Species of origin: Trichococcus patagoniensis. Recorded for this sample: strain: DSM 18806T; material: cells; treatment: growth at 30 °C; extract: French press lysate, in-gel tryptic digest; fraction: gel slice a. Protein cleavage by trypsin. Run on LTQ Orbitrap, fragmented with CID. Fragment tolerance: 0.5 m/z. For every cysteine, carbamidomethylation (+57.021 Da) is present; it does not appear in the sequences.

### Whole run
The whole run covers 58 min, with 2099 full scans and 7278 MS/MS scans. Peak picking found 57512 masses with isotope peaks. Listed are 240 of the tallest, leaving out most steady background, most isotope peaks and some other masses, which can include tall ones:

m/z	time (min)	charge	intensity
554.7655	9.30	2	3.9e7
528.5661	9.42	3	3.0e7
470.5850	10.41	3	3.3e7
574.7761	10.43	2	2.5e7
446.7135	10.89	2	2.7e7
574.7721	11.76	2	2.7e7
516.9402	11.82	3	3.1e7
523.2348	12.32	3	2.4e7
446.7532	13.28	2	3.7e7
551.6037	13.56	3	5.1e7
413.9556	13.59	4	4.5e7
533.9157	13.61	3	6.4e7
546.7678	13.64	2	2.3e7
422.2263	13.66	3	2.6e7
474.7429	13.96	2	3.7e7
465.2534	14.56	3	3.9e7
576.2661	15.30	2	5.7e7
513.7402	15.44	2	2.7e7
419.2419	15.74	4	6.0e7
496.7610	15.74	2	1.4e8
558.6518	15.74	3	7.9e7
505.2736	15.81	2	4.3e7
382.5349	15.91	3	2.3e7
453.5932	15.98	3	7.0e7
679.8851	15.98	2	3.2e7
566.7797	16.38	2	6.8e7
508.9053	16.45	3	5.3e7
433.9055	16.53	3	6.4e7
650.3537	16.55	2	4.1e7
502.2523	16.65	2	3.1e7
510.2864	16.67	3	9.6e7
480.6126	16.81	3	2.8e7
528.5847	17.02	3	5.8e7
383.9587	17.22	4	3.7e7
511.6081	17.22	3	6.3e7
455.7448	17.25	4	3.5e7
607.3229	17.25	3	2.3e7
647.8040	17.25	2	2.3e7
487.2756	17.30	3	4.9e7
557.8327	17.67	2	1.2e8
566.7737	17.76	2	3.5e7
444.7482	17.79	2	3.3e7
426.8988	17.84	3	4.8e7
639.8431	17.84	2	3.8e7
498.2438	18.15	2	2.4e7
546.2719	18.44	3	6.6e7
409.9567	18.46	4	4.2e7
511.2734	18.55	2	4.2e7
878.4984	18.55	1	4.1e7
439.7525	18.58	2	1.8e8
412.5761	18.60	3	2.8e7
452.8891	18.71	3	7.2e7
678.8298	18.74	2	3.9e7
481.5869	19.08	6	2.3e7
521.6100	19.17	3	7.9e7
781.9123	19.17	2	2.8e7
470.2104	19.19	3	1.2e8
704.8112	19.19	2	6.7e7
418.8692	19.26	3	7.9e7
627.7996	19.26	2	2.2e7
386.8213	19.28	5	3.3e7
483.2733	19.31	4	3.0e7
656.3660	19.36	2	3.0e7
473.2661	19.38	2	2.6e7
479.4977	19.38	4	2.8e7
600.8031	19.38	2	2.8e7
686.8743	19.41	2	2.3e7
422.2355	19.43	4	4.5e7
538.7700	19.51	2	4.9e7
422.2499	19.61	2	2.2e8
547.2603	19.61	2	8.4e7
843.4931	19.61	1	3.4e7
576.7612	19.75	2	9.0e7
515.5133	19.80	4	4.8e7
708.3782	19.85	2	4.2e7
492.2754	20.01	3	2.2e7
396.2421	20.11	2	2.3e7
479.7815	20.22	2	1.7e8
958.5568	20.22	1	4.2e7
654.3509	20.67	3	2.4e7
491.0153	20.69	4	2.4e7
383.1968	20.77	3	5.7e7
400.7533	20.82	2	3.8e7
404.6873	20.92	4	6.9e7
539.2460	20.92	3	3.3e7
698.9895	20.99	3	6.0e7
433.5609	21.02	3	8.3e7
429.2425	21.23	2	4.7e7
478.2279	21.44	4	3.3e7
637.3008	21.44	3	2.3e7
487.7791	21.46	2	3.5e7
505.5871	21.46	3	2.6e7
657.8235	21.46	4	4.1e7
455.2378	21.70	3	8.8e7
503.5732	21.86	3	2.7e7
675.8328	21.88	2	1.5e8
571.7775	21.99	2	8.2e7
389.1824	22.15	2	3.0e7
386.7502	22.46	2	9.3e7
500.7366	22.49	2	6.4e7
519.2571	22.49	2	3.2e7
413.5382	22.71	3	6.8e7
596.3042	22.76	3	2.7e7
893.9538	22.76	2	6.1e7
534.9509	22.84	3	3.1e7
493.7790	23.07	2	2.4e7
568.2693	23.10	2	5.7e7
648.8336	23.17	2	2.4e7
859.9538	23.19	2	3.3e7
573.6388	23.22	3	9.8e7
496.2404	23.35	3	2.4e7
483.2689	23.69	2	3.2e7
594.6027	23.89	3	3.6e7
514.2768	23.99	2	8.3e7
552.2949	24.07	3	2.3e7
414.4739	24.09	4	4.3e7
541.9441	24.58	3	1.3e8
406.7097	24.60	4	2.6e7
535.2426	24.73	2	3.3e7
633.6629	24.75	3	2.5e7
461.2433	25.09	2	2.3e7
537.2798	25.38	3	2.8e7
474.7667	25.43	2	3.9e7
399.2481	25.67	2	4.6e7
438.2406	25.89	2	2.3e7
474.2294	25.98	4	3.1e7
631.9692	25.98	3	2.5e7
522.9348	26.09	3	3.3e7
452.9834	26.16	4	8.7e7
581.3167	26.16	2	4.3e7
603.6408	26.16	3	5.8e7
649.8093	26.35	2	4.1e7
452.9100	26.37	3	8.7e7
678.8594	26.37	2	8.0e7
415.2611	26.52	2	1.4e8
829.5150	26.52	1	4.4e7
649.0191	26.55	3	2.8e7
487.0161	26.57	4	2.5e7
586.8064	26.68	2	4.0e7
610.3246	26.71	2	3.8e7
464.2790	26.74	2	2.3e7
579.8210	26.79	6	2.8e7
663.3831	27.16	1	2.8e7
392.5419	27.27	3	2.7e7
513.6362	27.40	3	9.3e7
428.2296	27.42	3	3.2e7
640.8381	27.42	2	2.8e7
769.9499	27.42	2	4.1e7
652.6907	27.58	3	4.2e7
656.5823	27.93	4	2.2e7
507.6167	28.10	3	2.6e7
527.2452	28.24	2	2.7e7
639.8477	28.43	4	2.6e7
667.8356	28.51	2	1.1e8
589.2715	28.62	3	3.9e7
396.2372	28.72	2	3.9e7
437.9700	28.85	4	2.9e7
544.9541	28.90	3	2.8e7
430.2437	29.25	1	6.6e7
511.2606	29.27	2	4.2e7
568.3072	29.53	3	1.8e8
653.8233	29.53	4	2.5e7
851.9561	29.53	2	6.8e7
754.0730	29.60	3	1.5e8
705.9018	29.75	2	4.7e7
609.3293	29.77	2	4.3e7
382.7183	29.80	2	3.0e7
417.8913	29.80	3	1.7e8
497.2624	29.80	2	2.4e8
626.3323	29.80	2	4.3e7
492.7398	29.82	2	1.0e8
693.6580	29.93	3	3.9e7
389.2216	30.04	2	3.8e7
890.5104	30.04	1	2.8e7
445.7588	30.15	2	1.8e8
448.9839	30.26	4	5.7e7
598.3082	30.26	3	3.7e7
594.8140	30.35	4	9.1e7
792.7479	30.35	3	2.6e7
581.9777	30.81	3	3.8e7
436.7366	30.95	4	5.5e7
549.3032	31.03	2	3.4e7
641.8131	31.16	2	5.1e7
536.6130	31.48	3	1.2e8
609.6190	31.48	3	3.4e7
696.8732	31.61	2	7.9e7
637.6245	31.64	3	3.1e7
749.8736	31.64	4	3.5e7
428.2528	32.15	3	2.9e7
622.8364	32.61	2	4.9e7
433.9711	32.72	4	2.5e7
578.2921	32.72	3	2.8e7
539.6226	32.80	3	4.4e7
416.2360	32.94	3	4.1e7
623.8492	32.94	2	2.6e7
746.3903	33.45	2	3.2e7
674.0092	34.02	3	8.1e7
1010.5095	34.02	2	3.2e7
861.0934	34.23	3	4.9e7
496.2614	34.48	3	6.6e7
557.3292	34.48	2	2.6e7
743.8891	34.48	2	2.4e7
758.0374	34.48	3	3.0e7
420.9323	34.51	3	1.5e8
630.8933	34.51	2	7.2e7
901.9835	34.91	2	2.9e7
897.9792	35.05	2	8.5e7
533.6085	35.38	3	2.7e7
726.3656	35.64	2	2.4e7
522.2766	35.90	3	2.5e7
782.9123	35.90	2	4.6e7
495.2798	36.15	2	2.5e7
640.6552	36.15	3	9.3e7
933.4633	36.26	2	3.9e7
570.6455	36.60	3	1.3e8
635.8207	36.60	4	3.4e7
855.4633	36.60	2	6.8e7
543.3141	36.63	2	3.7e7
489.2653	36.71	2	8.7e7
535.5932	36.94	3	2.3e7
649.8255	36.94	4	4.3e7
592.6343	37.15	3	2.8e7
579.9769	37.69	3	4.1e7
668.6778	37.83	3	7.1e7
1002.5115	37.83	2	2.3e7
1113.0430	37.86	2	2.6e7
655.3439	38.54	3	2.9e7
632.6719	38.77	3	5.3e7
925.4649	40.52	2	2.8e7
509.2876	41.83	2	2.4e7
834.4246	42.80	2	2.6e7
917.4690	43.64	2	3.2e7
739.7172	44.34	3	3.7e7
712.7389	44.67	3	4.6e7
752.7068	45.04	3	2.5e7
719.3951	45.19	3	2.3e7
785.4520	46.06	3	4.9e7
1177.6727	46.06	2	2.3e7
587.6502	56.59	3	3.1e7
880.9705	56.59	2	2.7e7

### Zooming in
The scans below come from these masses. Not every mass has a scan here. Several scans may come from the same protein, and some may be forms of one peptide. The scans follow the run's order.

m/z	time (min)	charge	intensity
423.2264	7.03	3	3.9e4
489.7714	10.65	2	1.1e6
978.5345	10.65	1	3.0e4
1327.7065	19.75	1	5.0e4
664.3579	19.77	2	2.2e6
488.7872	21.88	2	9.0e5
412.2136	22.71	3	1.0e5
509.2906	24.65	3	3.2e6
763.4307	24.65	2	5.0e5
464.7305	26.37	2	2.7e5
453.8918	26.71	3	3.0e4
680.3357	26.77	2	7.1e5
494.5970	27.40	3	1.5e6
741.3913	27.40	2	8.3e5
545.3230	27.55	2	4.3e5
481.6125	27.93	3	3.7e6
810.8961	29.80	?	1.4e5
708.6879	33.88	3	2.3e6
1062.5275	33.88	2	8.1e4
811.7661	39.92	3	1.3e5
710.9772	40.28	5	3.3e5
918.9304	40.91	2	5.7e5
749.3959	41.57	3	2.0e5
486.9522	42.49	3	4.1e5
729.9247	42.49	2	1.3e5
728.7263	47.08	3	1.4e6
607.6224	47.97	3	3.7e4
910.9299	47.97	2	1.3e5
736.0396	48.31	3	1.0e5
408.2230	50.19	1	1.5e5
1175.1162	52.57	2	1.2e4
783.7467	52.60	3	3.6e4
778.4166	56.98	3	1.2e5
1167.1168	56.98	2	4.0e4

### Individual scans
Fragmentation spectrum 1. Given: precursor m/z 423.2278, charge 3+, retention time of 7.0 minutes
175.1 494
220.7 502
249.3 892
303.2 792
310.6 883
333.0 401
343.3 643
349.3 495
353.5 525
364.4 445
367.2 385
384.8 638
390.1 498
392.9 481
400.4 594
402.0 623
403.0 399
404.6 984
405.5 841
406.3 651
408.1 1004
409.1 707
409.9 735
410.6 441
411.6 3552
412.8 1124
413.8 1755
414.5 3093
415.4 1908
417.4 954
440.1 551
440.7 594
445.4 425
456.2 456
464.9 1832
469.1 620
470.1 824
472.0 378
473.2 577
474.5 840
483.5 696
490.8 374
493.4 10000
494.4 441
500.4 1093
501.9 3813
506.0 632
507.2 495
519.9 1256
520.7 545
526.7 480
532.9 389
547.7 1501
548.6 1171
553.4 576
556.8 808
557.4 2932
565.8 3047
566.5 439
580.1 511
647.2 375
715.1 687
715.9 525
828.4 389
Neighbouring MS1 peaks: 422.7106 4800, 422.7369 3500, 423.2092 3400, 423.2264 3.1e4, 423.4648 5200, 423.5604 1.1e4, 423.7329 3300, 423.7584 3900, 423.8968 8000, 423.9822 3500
Candidate: HQYATNLHKR (0.99)
Source protein: S1 motif domain-containing protein (C8U37_10567, A0A2T5IMY0)
Assignments: 175.1 -> y1, 303.2 -> y2, 384.8 -> y6++, 414.5 -> b7++, 417.4 -> precursor-H2O+++, 500.4 -> b4, 501.9 -> y8++, 547.7 -> b9++, 553.4 -> y4, 556.8 -> y9-H2O++, 565.8 -> y9++, 828.4 -> b7

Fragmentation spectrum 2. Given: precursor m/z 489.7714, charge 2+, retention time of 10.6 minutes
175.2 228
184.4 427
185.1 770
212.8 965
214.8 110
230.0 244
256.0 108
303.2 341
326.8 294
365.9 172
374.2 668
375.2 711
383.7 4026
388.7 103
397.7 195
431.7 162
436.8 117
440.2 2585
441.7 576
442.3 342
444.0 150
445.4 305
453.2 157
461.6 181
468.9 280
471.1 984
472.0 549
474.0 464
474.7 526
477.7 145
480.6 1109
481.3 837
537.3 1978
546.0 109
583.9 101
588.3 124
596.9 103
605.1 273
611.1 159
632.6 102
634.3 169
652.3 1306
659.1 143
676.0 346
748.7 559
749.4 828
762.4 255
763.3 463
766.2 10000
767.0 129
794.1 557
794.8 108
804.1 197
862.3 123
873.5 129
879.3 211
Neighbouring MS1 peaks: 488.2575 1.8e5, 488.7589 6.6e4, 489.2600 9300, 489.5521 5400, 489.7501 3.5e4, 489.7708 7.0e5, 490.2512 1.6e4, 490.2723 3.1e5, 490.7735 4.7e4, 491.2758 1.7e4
Candidate: VINDYAKR (0.99)
Source protein: DNA gyrase subunit B (gyrB, A0A2T5IIJ3)
Assignments: 175.2 -> y1, 185.1 -> a2, 303.2 -> y2, 326.8 -> y5++, 374.2 -> y3, 383.7 -> y6++, 440.2 -> y7++, 442.3 -> b4, 480.6 -> precursor-H2O++, 537.3 -> y4, 605.1 -> b5, 652.3 -> y5, 749.4 -> y6-NH3, 766.2 -> y6, 879.3 -> y7

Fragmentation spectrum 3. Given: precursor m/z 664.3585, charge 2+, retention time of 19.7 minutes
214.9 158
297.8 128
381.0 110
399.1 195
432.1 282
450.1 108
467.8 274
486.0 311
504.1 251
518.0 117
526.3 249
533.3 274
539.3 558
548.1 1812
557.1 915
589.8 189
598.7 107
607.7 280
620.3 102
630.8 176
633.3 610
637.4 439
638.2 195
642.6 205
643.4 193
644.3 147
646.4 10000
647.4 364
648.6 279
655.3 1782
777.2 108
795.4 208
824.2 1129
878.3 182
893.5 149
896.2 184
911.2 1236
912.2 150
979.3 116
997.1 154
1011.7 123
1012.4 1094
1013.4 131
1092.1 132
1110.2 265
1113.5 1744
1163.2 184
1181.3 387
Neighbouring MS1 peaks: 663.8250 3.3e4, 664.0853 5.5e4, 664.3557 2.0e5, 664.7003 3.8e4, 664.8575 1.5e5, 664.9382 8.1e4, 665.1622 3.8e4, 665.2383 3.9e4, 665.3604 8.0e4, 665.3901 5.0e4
Candidate: LTTTSYQTTLAK (0.99)
Source protein: N-acetylmuramoyl-L-alanine amidase (C8U37_102149, A0A2T5IQF5)
Assignments: 432.1 -> y4, 486.0 -> b5-H2O, 504.1 -> b5, 533.3 -> y5, 548.1 -> y10-H2O++, 557.1 -> y10++, 607.7 -> y11++, 655.3 -> precursor-H2O++, 795.4 -> b7, 824.2 -> y7, 911.2 -> y8, 912.2 -> y8 M+1, 1012.4 -> y9, 1013.4 -> y9 M+1, 1110.2 -> b10, 1113.5 -> y10, 1181.3 -> b11

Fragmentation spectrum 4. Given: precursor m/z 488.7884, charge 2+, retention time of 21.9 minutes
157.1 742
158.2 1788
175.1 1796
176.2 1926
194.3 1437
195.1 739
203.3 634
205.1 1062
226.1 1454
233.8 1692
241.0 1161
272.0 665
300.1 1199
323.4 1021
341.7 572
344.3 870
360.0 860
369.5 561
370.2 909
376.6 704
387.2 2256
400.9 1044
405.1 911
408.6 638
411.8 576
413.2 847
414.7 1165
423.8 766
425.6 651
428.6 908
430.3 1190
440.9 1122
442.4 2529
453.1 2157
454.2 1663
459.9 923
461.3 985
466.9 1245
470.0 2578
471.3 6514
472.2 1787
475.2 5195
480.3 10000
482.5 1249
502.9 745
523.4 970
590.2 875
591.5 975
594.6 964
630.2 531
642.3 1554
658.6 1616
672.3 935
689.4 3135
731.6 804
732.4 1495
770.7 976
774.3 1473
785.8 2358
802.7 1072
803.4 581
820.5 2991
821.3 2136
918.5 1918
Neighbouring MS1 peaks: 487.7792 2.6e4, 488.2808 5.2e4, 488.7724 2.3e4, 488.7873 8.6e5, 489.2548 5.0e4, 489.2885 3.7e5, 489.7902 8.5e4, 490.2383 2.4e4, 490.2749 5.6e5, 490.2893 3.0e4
Candidate: RNTFAVLR (0.90)
Source protein: N-acetylmuramoyl-L-alanine amidase (C8U37_102149, A0A2T5IQF5)
Assignments: 157.1 -> y1-H2O, 158.2 -> y1-NH3, 175.1 -> y1, 344.3 -> a3, 370.2 -> y3-NH3, 387.2 -> y3, 590.2 -> b5, 672.3 -> b6-NH3, 689.4 -> b6, 803.4 -> y7-NH3, 820.5 -> y7

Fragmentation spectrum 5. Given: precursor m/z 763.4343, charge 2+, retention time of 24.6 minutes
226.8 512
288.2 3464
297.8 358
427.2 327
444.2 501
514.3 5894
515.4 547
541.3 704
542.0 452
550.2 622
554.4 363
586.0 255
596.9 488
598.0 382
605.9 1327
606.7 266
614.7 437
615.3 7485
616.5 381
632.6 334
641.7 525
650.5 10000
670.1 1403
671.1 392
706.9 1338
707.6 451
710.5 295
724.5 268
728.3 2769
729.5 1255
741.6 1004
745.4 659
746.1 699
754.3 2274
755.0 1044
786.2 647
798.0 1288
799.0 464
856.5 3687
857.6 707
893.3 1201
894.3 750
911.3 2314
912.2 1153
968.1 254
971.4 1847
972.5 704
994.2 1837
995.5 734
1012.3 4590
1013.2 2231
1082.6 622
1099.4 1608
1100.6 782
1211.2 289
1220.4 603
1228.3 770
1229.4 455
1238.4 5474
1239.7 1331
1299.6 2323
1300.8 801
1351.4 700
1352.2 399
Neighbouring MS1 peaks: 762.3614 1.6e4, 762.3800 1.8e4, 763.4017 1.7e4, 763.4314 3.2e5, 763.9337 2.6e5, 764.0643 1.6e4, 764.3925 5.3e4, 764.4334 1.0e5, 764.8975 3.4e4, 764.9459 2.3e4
Candidate: IIAEQDKLTPELR (0.99)
Source protein: S1 motif domain-containing protein (C8U37_10567, A0A2T5IMY0)
Assignments: 288.2 -> y2, 427.2 -> b4, 514.3 -> y4, 515.4 -> y4 M+1, 550.2 -> y9++, 605.9 -> y10-H2O++, 614.7 -> y10++, 615.3 -> y5, 616.5 -> y5 M+1, 650.5 -> y11++, 670.1 -> b6, 671.1 -> b6 M+1, 706.9 -> y12++, 728.3 -> y6, 729.5 -> y6 M+1, 754.3 -> precursor-H2O++, 798.0 -> b7, 799.0 -> b7 M+1, 856.5 -> y7, 857.6 -> y7 M+1, 893.3 -> b8-H2O, 911.3 -> b8, 912.2 -> b8 M+1, 971.4 -> y8, 972.5 -> y8 M+1, 995.5 -> b9-NH3, 1012.3 -> b9, 1013.2 -> b9 M+1, 1099.4 -> y9, 1100.6 -> y9 M+1, 1220.4 -> b11-H2O, 1238.4 -> b11, 1299.6 -> y11, 1300.8 -> y11 M+1, 1351.4 -> b12, 1352.2 -> b12 M+1

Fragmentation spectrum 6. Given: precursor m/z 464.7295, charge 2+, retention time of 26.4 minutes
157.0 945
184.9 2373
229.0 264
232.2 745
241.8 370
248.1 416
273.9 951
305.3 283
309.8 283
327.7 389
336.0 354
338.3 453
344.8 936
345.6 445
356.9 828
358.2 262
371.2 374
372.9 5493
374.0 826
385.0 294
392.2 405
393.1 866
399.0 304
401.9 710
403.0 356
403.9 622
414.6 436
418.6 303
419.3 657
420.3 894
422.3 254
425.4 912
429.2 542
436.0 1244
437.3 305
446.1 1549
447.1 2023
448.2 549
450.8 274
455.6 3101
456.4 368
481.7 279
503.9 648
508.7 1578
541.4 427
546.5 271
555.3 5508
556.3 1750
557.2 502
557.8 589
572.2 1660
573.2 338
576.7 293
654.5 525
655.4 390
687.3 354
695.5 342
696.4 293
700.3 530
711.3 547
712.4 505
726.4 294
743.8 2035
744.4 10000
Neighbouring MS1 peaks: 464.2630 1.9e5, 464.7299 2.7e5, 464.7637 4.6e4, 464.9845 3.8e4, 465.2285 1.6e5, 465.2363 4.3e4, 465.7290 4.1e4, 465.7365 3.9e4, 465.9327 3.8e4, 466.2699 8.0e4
Candidate: ALGDFSYR (0.99)
Source protein: SH3 domain-containing protein (C8U37_108130, A0A2T5IL58)
Assignments: 157.0 -> a2 or y1-H2O, 184.9 -> b2, 356.9 -> b4, 372.9 -> y6++, 420.3 -> y7-H2O++, 455.6 -> precursor-H2O++, 572.2 -> y4, 687.3 -> y5, 744.4 -> y6

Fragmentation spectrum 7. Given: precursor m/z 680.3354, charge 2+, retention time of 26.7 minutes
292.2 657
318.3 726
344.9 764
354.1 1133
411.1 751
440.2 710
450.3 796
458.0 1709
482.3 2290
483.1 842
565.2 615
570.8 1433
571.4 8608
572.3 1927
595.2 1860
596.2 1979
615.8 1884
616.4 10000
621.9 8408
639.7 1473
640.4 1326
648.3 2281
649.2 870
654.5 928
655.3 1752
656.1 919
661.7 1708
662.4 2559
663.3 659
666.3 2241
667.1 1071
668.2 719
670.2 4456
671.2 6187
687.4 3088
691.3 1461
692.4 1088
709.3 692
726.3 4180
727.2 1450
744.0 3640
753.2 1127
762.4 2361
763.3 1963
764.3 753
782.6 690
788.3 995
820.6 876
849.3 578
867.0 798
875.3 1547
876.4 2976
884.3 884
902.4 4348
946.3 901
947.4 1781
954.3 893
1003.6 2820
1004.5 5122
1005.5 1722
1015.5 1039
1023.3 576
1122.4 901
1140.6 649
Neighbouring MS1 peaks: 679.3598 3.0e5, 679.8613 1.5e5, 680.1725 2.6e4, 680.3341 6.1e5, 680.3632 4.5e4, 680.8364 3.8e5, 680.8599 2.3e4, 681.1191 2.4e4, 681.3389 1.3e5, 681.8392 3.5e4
Candidate: GTDAINTAPWGTR (0.90)
Source protein: N-acetylmuramoyl-L-alanine amidase (C8U37_102149, A0A2T5IQF5)
Assignments: 440.2 -> b5-H2O, 458.0 -> b5, 616.4 -> y5, 655.3 -> b7-H2O, 671.2 -> precursor-H2O++, 687.4 -> y6, 726.3 -> b8-H2O, 727.2 -> b8-H2O M+1, 788.3 -> y7, 902.4 -> y8, 1015.5 -> y9

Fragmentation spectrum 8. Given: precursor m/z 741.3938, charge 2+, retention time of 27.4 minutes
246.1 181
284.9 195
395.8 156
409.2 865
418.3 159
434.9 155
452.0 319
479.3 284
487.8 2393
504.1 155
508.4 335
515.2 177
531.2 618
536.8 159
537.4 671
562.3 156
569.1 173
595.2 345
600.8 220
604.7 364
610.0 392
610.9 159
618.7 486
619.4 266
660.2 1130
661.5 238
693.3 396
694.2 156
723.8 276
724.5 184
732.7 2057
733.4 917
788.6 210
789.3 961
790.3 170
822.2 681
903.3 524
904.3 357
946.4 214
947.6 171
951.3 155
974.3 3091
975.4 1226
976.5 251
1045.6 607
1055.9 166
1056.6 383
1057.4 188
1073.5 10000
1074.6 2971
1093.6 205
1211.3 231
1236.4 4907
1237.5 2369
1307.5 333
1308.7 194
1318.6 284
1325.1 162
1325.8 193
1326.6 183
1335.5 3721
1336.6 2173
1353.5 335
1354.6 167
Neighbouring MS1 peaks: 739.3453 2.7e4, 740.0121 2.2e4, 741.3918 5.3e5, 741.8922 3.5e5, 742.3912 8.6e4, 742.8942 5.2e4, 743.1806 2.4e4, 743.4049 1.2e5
Candidate: RNFIEENAVYVK (0.99)
Source protein: DNA gyrase subunit B (gyrB, A0A2T5IIJ3)
Assignments: 409.2 -> y3, 487.8 -> b8++, 531.2 -> b4, 618.7 -> b10++, 660.2 -> b5, 693.3 -> y6, 694.2 -> y6 M+1, 789.3 -> b6, 790.3 -> b6 M+1, 822.2 -> y7, 903.3 -> b7, 904.3 -> b7 M+1, 974.3 -> b8, 975.4 -> b8 M+1, 1073.5 -> b9, 1074.6 -> b9 M+1, 1236.4 -> b10, 1237.5 -> b10 M+1, 1318.6 -> b11-NH3, 1335.5 -> b11, 1336.6 -> b11 M+1

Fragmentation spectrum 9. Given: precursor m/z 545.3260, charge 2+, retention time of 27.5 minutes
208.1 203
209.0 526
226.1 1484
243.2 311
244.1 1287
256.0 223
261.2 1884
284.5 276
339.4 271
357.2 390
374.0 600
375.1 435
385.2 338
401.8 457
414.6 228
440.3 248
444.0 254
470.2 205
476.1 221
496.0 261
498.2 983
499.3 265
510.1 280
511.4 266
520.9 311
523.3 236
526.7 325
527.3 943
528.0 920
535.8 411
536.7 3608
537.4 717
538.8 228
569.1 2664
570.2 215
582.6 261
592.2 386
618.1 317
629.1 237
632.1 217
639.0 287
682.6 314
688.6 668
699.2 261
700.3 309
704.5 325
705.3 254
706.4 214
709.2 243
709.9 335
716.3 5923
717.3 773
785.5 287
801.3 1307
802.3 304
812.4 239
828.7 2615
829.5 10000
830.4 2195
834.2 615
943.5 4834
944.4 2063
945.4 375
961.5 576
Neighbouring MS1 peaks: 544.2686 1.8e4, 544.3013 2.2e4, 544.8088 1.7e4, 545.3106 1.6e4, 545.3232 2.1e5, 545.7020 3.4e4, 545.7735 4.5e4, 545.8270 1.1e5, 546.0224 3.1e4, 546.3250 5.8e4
Candidate: VRELAFLNK (0.99)
Source protein: DNA gyrase subunit B (gyrB, A0A2T5IIJ3)
Assignments: 244.1 -> y2-NH3, 256.0 -> b2, 261.2 -> y2 or y4++, 374.0 -> y3, 385.2 -> b3, 498.2 -> b4, 499.3 -> b4 M+1, 536.7 -> precursor-H2O++, 569.1 -> b5, 570.2 -> b5 M+1, 592.2 -> y5, 699.2 -> b6-NH3, 716.3 -> b6, 717.3 -> b6 M+1, 801.3 -> a7, 812.4 -> b7-NH3, 829.5 -> b7, 830.4 -> b7 M+1, 943.5 -> b8, 944.4 -> b8 M+1

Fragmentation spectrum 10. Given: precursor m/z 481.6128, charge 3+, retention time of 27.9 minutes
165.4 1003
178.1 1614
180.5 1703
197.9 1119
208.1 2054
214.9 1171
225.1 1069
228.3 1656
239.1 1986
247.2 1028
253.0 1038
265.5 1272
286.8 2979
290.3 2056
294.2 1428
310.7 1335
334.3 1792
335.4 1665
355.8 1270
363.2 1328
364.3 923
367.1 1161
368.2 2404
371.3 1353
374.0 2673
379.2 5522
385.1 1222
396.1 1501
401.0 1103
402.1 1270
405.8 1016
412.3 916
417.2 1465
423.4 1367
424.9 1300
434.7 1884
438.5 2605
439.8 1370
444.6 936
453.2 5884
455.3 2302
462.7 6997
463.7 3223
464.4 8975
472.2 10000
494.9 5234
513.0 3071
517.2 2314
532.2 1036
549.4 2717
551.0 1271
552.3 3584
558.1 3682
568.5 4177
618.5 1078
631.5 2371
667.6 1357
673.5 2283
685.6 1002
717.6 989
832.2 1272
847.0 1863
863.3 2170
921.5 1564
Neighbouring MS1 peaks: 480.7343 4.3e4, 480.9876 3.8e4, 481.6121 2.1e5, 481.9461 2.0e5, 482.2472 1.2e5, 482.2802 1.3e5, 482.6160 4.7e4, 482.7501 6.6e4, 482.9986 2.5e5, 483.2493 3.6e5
Candidate: unassigned

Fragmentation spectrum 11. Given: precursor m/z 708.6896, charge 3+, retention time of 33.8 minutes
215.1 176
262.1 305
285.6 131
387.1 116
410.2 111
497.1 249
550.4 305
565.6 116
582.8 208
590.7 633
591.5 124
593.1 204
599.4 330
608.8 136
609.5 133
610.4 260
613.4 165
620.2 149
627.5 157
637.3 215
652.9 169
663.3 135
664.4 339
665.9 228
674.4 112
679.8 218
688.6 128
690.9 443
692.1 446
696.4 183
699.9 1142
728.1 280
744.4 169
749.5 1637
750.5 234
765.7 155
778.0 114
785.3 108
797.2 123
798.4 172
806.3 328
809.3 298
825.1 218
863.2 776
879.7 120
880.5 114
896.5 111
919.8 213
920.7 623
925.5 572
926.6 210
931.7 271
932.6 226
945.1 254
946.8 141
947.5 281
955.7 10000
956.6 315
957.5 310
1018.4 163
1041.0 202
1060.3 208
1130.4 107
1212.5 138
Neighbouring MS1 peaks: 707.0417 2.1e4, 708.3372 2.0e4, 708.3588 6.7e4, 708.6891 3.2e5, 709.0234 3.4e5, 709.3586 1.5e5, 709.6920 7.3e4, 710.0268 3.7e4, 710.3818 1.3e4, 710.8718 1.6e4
Candidate: TIANNIVAFREENGAFDSR (0.99)
Source protein: S1 motif domain-containing protein (C8U37_10567, A0A2T5IMY0)
Assignments: 262.1 -> y2, 590.7 -> y10++, 610.4 -> b6-NH3, 664.4 -> y11++, 679.8 -> b12++, 690.9 -> y12-H2O++, 699.9 -> y12++, 749.5 -> y13++, 863.2 -> y15++, 955.7 -> y17++

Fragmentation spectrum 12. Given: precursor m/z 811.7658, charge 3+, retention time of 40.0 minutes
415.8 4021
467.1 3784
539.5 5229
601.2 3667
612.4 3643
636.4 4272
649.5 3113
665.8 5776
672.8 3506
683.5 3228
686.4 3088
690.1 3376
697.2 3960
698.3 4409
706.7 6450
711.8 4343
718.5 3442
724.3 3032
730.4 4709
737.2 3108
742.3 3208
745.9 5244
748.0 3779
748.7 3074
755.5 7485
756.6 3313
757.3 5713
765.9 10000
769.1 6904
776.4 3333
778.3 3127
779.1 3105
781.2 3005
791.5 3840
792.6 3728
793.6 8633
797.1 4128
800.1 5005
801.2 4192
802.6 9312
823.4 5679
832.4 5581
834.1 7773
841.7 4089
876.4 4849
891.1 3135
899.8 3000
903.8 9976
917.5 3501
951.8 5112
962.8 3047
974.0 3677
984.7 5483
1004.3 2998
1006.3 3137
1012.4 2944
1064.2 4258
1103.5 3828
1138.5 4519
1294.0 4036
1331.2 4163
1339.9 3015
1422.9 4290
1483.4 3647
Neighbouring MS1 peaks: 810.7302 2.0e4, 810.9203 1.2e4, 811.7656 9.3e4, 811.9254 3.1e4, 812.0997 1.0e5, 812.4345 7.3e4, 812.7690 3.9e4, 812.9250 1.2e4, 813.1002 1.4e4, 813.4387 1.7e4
Candidate: VLKNPQSIAAPIVQAAYEDSYR (0.90)
Source protein: S1 motif domain-containing protein (C8U37_10567, A0A2T5IMY0)
Assignments: 706.7 -> y12++, 742.3 -> y13++, 832.4 -> y6, 834.1 -> y15++, 903.8 -> y7, 951.8 -> b9

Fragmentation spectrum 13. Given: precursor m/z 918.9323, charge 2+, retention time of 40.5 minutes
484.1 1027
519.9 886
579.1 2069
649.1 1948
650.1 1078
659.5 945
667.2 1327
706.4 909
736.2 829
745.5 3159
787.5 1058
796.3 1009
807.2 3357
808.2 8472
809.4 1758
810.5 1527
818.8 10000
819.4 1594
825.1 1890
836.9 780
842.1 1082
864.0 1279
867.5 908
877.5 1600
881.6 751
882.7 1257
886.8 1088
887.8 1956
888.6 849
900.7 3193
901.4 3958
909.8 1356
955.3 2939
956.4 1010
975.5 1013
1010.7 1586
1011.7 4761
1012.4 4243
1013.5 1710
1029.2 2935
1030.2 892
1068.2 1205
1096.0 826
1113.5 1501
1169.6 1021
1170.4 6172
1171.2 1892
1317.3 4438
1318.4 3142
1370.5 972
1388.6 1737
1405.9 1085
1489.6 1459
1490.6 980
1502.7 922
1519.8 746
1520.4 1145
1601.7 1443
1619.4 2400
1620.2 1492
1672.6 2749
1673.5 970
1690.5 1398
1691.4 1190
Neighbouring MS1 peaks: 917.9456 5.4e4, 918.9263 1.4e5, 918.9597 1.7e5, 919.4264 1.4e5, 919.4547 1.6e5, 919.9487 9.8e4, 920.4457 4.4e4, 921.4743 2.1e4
Candidate: SLFTAM(ox)GTGFGGDFDVAK (0.99)
Source protein: DNA gyrase subunit B (gyrB, A0A2T5IIJ3)
Assignments: 519.9 -> b5, 579.1 -> y5, 649.1 -> b6-H2O, 650.1 -> b6-H2O M+1, 659.5 -> y13++, 667.2 -> b6, 706.4 -> b7-H2O, 745.5 -> y15++, 807.2 -> b8-H2O, 808.2 -> y8, 809.4 -> y8 M+1, 818.8 -> y16++, 825.1 -> b8, 909.8 -> precursor-H2O++, 955.3 -> y9, 956.4 -> y9 M+1, 1029.2 -> b10, 1030.2 -> b10 M+1, 1068.2 -> b11-H2O, 1113.5 -> y11, 1170.4 -> y12, 1171.2 -> y12 M+1, 1317.3 -> y13, 1318.4 -> y13 M+1, 1370.5 -> y14-H2O, 1388.6 -> y14, 1489.6 -> y15, 1490.6 -> y15 M+1, 1520.4 -> b15, 1619.4 -> b16, 1672.6 -> b17-H2O, 1673.5 -> b17-H2O M+1, 1690.5 -> b17, 1691.4 -> b17 M+1

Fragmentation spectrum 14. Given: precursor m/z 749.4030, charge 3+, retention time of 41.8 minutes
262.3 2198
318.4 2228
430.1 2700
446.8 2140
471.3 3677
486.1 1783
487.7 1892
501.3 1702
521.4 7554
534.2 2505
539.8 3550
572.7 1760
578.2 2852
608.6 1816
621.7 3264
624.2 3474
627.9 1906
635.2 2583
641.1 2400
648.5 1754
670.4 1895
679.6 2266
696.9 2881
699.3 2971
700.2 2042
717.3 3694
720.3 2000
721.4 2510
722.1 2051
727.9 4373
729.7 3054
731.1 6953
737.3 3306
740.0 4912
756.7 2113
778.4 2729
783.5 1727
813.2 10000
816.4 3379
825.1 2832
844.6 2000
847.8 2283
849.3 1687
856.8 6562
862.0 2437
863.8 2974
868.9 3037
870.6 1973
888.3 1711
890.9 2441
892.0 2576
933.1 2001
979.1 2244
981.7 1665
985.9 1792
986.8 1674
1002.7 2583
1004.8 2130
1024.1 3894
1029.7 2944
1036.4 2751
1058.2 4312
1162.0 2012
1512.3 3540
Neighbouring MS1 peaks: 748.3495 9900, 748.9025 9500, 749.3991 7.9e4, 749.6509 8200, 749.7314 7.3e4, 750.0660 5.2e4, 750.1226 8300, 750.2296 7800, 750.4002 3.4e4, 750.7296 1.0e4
Candidate: IQAVQESPNGLYVLISSNGTR (0.90)
Source protein: SH3 domain-containing protein (C8U37_108130, A0A2T5IL58)
Assignments: 446.8 -> y4, 534.2 -> y5, 539.8 -> b5, 696.9 -> y13++, 756.7 -> b14++, 813.2 -> b15++, 825.1 -> a8, 844.6 -> y16-H2O++, 847.8 -> b16-H2O++, 856.8 -> b16++, 985.9 -> b19++, 1002.7 -> y19++, 1024.1 -> b10, 1036.4 -> b20++

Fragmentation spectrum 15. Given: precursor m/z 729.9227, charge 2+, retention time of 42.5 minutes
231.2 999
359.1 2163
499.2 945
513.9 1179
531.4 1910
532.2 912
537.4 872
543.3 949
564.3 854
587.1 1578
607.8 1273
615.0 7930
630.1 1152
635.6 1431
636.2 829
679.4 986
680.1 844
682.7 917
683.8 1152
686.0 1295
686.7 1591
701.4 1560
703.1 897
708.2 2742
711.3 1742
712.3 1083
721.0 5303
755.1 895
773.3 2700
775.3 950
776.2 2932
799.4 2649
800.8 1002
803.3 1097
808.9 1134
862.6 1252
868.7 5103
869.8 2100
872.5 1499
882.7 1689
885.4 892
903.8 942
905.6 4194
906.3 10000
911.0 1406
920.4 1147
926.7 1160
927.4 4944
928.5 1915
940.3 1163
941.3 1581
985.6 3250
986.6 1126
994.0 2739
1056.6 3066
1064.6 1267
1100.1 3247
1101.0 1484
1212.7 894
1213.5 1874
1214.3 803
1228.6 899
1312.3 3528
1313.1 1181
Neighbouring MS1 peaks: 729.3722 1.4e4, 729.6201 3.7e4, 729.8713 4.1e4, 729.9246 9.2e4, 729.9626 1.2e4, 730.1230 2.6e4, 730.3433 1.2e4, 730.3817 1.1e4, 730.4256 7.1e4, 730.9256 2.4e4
Candidate: TETAEKIVLDLVK (0.99)
Source protein: S1 motif domain-containing protein (C8U37_10567, A0A2T5IMY0)
Assignments: 359.1 -> y3, 513.9 -> b5-H2O, 532.2 -> b5, 564.3 -> y10++, 587.1 -> y5, 615.0 -> y11++, 679.4 -> y12++, 721.0 -> precursor-H2O++, 755.1 -> b7-H2O, 773.3 -> b7, 799.4 -> y7, 927.4 -> y8, 928.5 -> y8 M+1, 985.6 -> b9, 986.6 -> b9 M+1, 1056.6 -> y9, 1213.5 -> b11, 1214.3 -> b11 M+1, 1228.6 -> y11, 1312.3 -> b12, 1313.1 -> b12 M+1

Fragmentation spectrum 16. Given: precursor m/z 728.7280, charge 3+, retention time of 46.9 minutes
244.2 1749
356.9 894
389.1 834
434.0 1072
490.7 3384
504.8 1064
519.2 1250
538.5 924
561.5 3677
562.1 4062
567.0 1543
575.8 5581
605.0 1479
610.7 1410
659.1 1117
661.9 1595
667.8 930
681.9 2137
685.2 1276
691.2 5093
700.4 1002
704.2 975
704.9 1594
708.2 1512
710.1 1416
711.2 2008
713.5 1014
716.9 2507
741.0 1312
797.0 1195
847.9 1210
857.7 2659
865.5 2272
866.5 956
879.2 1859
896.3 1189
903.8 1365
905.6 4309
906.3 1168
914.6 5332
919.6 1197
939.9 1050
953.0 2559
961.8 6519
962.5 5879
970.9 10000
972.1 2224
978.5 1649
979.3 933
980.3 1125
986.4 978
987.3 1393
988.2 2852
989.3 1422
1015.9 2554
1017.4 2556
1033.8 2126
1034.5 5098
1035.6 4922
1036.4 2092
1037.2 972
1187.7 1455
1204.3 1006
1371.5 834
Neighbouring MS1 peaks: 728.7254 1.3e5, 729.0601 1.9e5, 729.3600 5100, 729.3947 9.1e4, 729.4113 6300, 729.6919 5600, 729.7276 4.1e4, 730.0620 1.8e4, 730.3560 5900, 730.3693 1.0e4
Candidate: LISRKPIMPNEAELSENSR (0.45); or anything else (0.55)
Source protein: Ribosomal RNA small subunit methyltransferase H (rsmH, A0A2T5IR35), if the peptide is right
Assignments: 519.2 -> b9++, 575.8 -> b10++, 691.2 -> y18+++, 797.0 -> b14++, 905.6 -> y8, 953.0 -> b17-H2O++, 961.8 -> b17++, 1034.5 -> y9

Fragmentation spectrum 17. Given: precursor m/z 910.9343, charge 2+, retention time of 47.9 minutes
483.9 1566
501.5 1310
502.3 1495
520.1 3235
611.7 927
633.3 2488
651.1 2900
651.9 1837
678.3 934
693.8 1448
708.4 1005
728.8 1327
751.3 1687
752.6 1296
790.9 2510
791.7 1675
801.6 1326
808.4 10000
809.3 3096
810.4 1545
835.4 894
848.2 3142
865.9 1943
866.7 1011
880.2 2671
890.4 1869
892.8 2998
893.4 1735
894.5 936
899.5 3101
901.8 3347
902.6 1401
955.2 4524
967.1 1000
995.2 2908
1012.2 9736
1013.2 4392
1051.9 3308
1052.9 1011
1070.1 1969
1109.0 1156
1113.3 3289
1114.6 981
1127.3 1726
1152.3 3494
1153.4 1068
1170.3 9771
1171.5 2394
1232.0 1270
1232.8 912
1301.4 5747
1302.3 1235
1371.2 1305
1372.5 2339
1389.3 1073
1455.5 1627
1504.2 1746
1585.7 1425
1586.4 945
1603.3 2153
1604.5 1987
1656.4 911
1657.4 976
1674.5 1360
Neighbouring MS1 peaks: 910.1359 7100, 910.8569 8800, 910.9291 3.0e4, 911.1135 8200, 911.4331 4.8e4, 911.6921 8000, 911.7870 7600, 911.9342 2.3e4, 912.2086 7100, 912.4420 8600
Compared with scan 13, the neutral mass is about 16.00 Da lighter. Shared peaks include that scan's b5, y9, y11 and y12. Shifted by that mass: scan 13's b6 to 651.1, b17 to 1674.5, y13 to 1301.4, y14 to 1372.5.
Candidate: SLFTAMGTGFGGDFDVAK (0.99)
Source protein: DNA gyrase subunit B (gyrB, A0A2T5IIJ3)
Assignments: 520.1 -> b5, 651.1 -> b6, 751.3 -> y7, 848.2 -> b9-H2O, 901.8 -> precursor-H2O++, 955.2 -> y9, 995.2 -> b10-H2O or y10-NH3, 1012.2 -> y10, 1070.1 -> b11, 1113.3 -> y11, 1127.3 -> b12, 1170.3 -> y12, 1301.4 -> y13, 1302.3 -> y13 M+1, 1372.5 -> y14, 1389.3 -> b14, 1656.4 -> b17-H2O, 1657.4 -> b17-H2O M+1, 1674.5 -> b17

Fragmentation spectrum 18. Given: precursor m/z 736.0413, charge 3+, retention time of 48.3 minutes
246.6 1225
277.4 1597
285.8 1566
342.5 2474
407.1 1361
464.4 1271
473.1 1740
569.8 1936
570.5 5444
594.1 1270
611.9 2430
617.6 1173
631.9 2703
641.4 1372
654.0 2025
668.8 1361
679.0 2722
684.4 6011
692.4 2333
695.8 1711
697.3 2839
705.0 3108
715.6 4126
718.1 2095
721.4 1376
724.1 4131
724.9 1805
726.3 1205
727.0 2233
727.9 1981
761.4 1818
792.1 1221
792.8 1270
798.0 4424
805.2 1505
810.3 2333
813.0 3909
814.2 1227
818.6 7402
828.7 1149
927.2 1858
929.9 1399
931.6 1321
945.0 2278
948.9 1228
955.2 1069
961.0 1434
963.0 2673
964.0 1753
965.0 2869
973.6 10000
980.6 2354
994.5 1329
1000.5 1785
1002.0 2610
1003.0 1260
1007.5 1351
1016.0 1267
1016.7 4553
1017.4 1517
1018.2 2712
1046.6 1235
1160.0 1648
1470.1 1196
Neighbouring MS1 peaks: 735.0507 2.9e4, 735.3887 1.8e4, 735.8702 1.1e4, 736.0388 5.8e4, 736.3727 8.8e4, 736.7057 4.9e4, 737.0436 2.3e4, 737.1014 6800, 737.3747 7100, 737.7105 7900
Candidate: LFSTYFDKFLMENPQVAR (0.99)
Source protein: DNA gyrase subunit B (gyrB, A0A2T5IIJ3)
Assignments: 285.8 -> y5++, 473.1 -> y8++ or y4, 570.5 -> y5, 631.9 -> b10++, 684.4 -> y6, 697.3 -> b11++, 715.6 -> y12-H2O++, 724.1 -> y12++, 798.0 -> y13++, 818.6 -> b13++, 931.6 -> b15++, 973.6 -> y16++, 1016.7 -> b17++

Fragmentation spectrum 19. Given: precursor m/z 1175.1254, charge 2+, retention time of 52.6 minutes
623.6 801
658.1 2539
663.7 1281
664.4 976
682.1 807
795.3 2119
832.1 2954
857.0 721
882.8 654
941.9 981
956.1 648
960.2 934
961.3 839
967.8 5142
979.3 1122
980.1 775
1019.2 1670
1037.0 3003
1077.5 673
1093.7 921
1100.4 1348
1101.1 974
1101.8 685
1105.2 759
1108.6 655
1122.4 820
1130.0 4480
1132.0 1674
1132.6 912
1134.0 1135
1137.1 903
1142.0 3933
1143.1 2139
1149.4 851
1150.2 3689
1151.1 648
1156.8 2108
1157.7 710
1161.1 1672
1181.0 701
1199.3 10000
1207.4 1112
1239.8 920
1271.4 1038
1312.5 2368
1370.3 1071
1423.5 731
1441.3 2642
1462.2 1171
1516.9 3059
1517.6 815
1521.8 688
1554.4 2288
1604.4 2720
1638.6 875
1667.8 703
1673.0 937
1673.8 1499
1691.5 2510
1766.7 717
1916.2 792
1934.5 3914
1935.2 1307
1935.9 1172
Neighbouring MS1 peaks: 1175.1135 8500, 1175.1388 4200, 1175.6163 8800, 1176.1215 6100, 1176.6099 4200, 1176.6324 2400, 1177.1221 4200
Candidate: ETAIPAVLLELGYM(ox)SSPTELAK (0.99)
Source protein: N-acetylmuramoyl-L-alanine amidase (C8U37_102149, A0A2T5IQF5)
Assignments: 658.1 -> y6, 682.1 -> b7, 795.3 -> b8, 832.1 -> y8, 967.8 -> y18++, 979.3 -> y9, 1019.2 -> b10-H2O, 1122.4 -> a11, 1150.2 -> b11, 1151.1 -> b11 M+1, 1199.3 -> y11, 1207.4 -> b12, 1312.5 -> y12, 1370.3 -> b13, 1423.5 -> y13-H2O, 1441.3 -> y13, 1517.6 -> b14, 1554.4 -> y14, 1604.4 -> b15, 1667.8 -> y15, 1691.5 -> b16, 1766.7 -> y16, 1934.5 -> y18

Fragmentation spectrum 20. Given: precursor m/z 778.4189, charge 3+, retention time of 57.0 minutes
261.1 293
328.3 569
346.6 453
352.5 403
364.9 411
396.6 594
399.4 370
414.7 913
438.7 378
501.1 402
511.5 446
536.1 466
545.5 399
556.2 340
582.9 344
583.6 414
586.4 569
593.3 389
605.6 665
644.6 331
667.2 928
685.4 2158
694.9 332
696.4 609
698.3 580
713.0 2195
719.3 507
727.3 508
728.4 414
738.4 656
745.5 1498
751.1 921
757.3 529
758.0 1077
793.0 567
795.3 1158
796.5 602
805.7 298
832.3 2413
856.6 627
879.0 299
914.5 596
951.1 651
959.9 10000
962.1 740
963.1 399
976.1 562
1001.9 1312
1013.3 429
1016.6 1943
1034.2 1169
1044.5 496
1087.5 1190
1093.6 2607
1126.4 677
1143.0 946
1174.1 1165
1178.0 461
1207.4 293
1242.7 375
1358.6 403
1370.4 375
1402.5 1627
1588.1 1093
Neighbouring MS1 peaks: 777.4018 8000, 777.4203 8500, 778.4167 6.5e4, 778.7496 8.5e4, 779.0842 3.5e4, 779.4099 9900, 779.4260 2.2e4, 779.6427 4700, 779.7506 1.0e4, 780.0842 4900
Compared with scan 19, the neutral mass is about 16.00 Da lighter. The peaks in common include scan 19's b8, b12 and y8. Moved by the same mass, divided by the ion's charge: scan 19's y18++ to 959.9.
Candidate: ETAIPAVLLELGYMSSPTELAK (0.90)
Source protein: N-acetylmuramoyl-L-alanine amidase (C8U37_102149, A0A2T5IQF5)
Assignments: 713.0 -> y13++, 727.3 -> y7-H2O, 745.5 -> y7, 751.1 -> b14++, 795.3 -> b8, 796.5 -> b8 M+1, 832.3 -> y8, 959.9 -> y18++, 1001.9 -> b19++, 1016.6 -> y19++, 1126.4 -> y10, 1207.4 -> b12

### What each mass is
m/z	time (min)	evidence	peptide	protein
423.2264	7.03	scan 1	HQYATNLHKR	S1 motif domain-containing protein (A0A2T5IMY0)
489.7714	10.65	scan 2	VINDYAKR	gyrB
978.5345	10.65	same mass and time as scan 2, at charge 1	VINDYAKR	gyrB
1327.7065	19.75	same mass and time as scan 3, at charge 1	LTTTSYQTTLAK	N-acetylmuramoyl-L-alanine amidase (A0A2T5IQF5)
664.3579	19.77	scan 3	LTTTSYQTTLAK	N-acetylmuramoyl-L-alanine amidase (A0A2T5IQF5)
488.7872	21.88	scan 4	RNTFAVLR	N-acetylmuramoyl-L-alanine amidase (A0A2T5IQF5)
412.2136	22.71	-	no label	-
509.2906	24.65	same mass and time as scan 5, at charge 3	IIAEQDKLTPELR	S1 motif domain-containing protein (A0A2T5IMY0)
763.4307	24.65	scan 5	IIAEQDKLTPELR	S1 motif domain-containing protein (A0A2T5IMY0)
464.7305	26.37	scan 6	ALGDFSYR	SH3 domain-containing protein (A0A2T5IL58)
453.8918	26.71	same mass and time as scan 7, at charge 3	GTDAINTAPWGTR	N-acetylmuramoyl-L-alanine amidase (A0A2T5IQF5)
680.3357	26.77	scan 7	GTDAINTAPWGTR	N-acetylmuramoyl-L-alanine amidase (A0A2T5IQF5)
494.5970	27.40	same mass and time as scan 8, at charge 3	RNFIEENAVYVK	gyrB
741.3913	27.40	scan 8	RNFIEENAVYVK	gyrB
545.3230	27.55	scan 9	VRELAFLNK	gyrB
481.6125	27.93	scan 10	no label	-
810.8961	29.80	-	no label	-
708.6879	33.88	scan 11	TIANNIVAFREENGAFDSR	S1 motif domain-containing protein (A0A2T5IMY0)
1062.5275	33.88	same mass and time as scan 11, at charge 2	TIANNIVAFREENGAFDSR	S1 motif domain-containing protein (A0A2T5IMY0)
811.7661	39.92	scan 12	VLKNPQSIAAPIVQAAYEDSYR	S1 motif domain-containing protein (A0A2T5IMY0)
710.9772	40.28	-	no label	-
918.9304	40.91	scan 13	SLFTAM(ox)GTGFGGDFDVAK	gyrB
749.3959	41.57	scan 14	IQAVQESPNGLYVLISSNGTR	SH3 domain-containing protein (A0A2T5IL58)
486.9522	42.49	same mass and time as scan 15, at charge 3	TETAEKIVLDLVK	S1 motif domain-containing protein (A0A2T5IMY0)
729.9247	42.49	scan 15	TETAEKIVLDLVK	S1 motif domain-containing protein (A0A2T5IMY0)
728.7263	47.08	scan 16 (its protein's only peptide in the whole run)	LISRKPIMPNEAELSENSR (only a guess)	rsmH, if the peptide is right (rests on one peptide)
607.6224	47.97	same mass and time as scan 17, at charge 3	SLFTAMGTGFGGDFDVAK	gyrB
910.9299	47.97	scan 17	SLFTAMGTGFGGDFDVAK	gyrB
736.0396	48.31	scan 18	LFSTYFDKFLMENPQVAR	gyrB
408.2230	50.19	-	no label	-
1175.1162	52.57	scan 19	ETAIPAVLLELGYM(ox)SSPTELAK	N-acetylmuramoyl-L-alanine amidase (A0A2T5IQF5)
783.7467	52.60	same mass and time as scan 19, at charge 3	ETAIPAVLLELGYM(ox)SSPTELAK	N-acetylmuramoyl-L-alanine amidase (A0A2T5IQF5)
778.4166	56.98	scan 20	ETAIPAVLLELGYMSSPTELAK	N-acetylmuramoyl-L-alanine amidase (A0A2T5IQF5)
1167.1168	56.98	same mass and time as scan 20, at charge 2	ETAIPAVLLELGYMSSPTELAK	N-acetylmuramoyl-L-alanine amidase (A0A2T5IQF5)

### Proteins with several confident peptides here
- Scans 1, 5, 11, 12 and 15: 5 peptides of S1 motif domain-containing protein (C8U37_10567, A0A2T5IMY0). These scans cover residues 2-14, 64-73, 80-92, 259-280 and 514-532 of its 725 residues.
- Scans 2, 8, 9, 13, 17 and 18: 5 peptides of DNA gyrase subunit B (gyrB, A0A2T5IIJ3). These scans cover residues 200-208, 303-310, 363-380, 480-497 and 630-641 of its 645 residues.
- Scans 3, 4, 7, 19 and 20: 4 peptides of N-acetylmuramoyl-L-alanine amidase (C8U37_102149, A0A2T5IQF5). These scans cover residues 233-245 and 769-810 of its 821 residues.
- Scans 6 and 14: 2 peptides of SH3 domain-containing protein (C8U37_108130, A0A2T5IL58). These scans cover residues 448-468 and 560-567 of its 799 residues.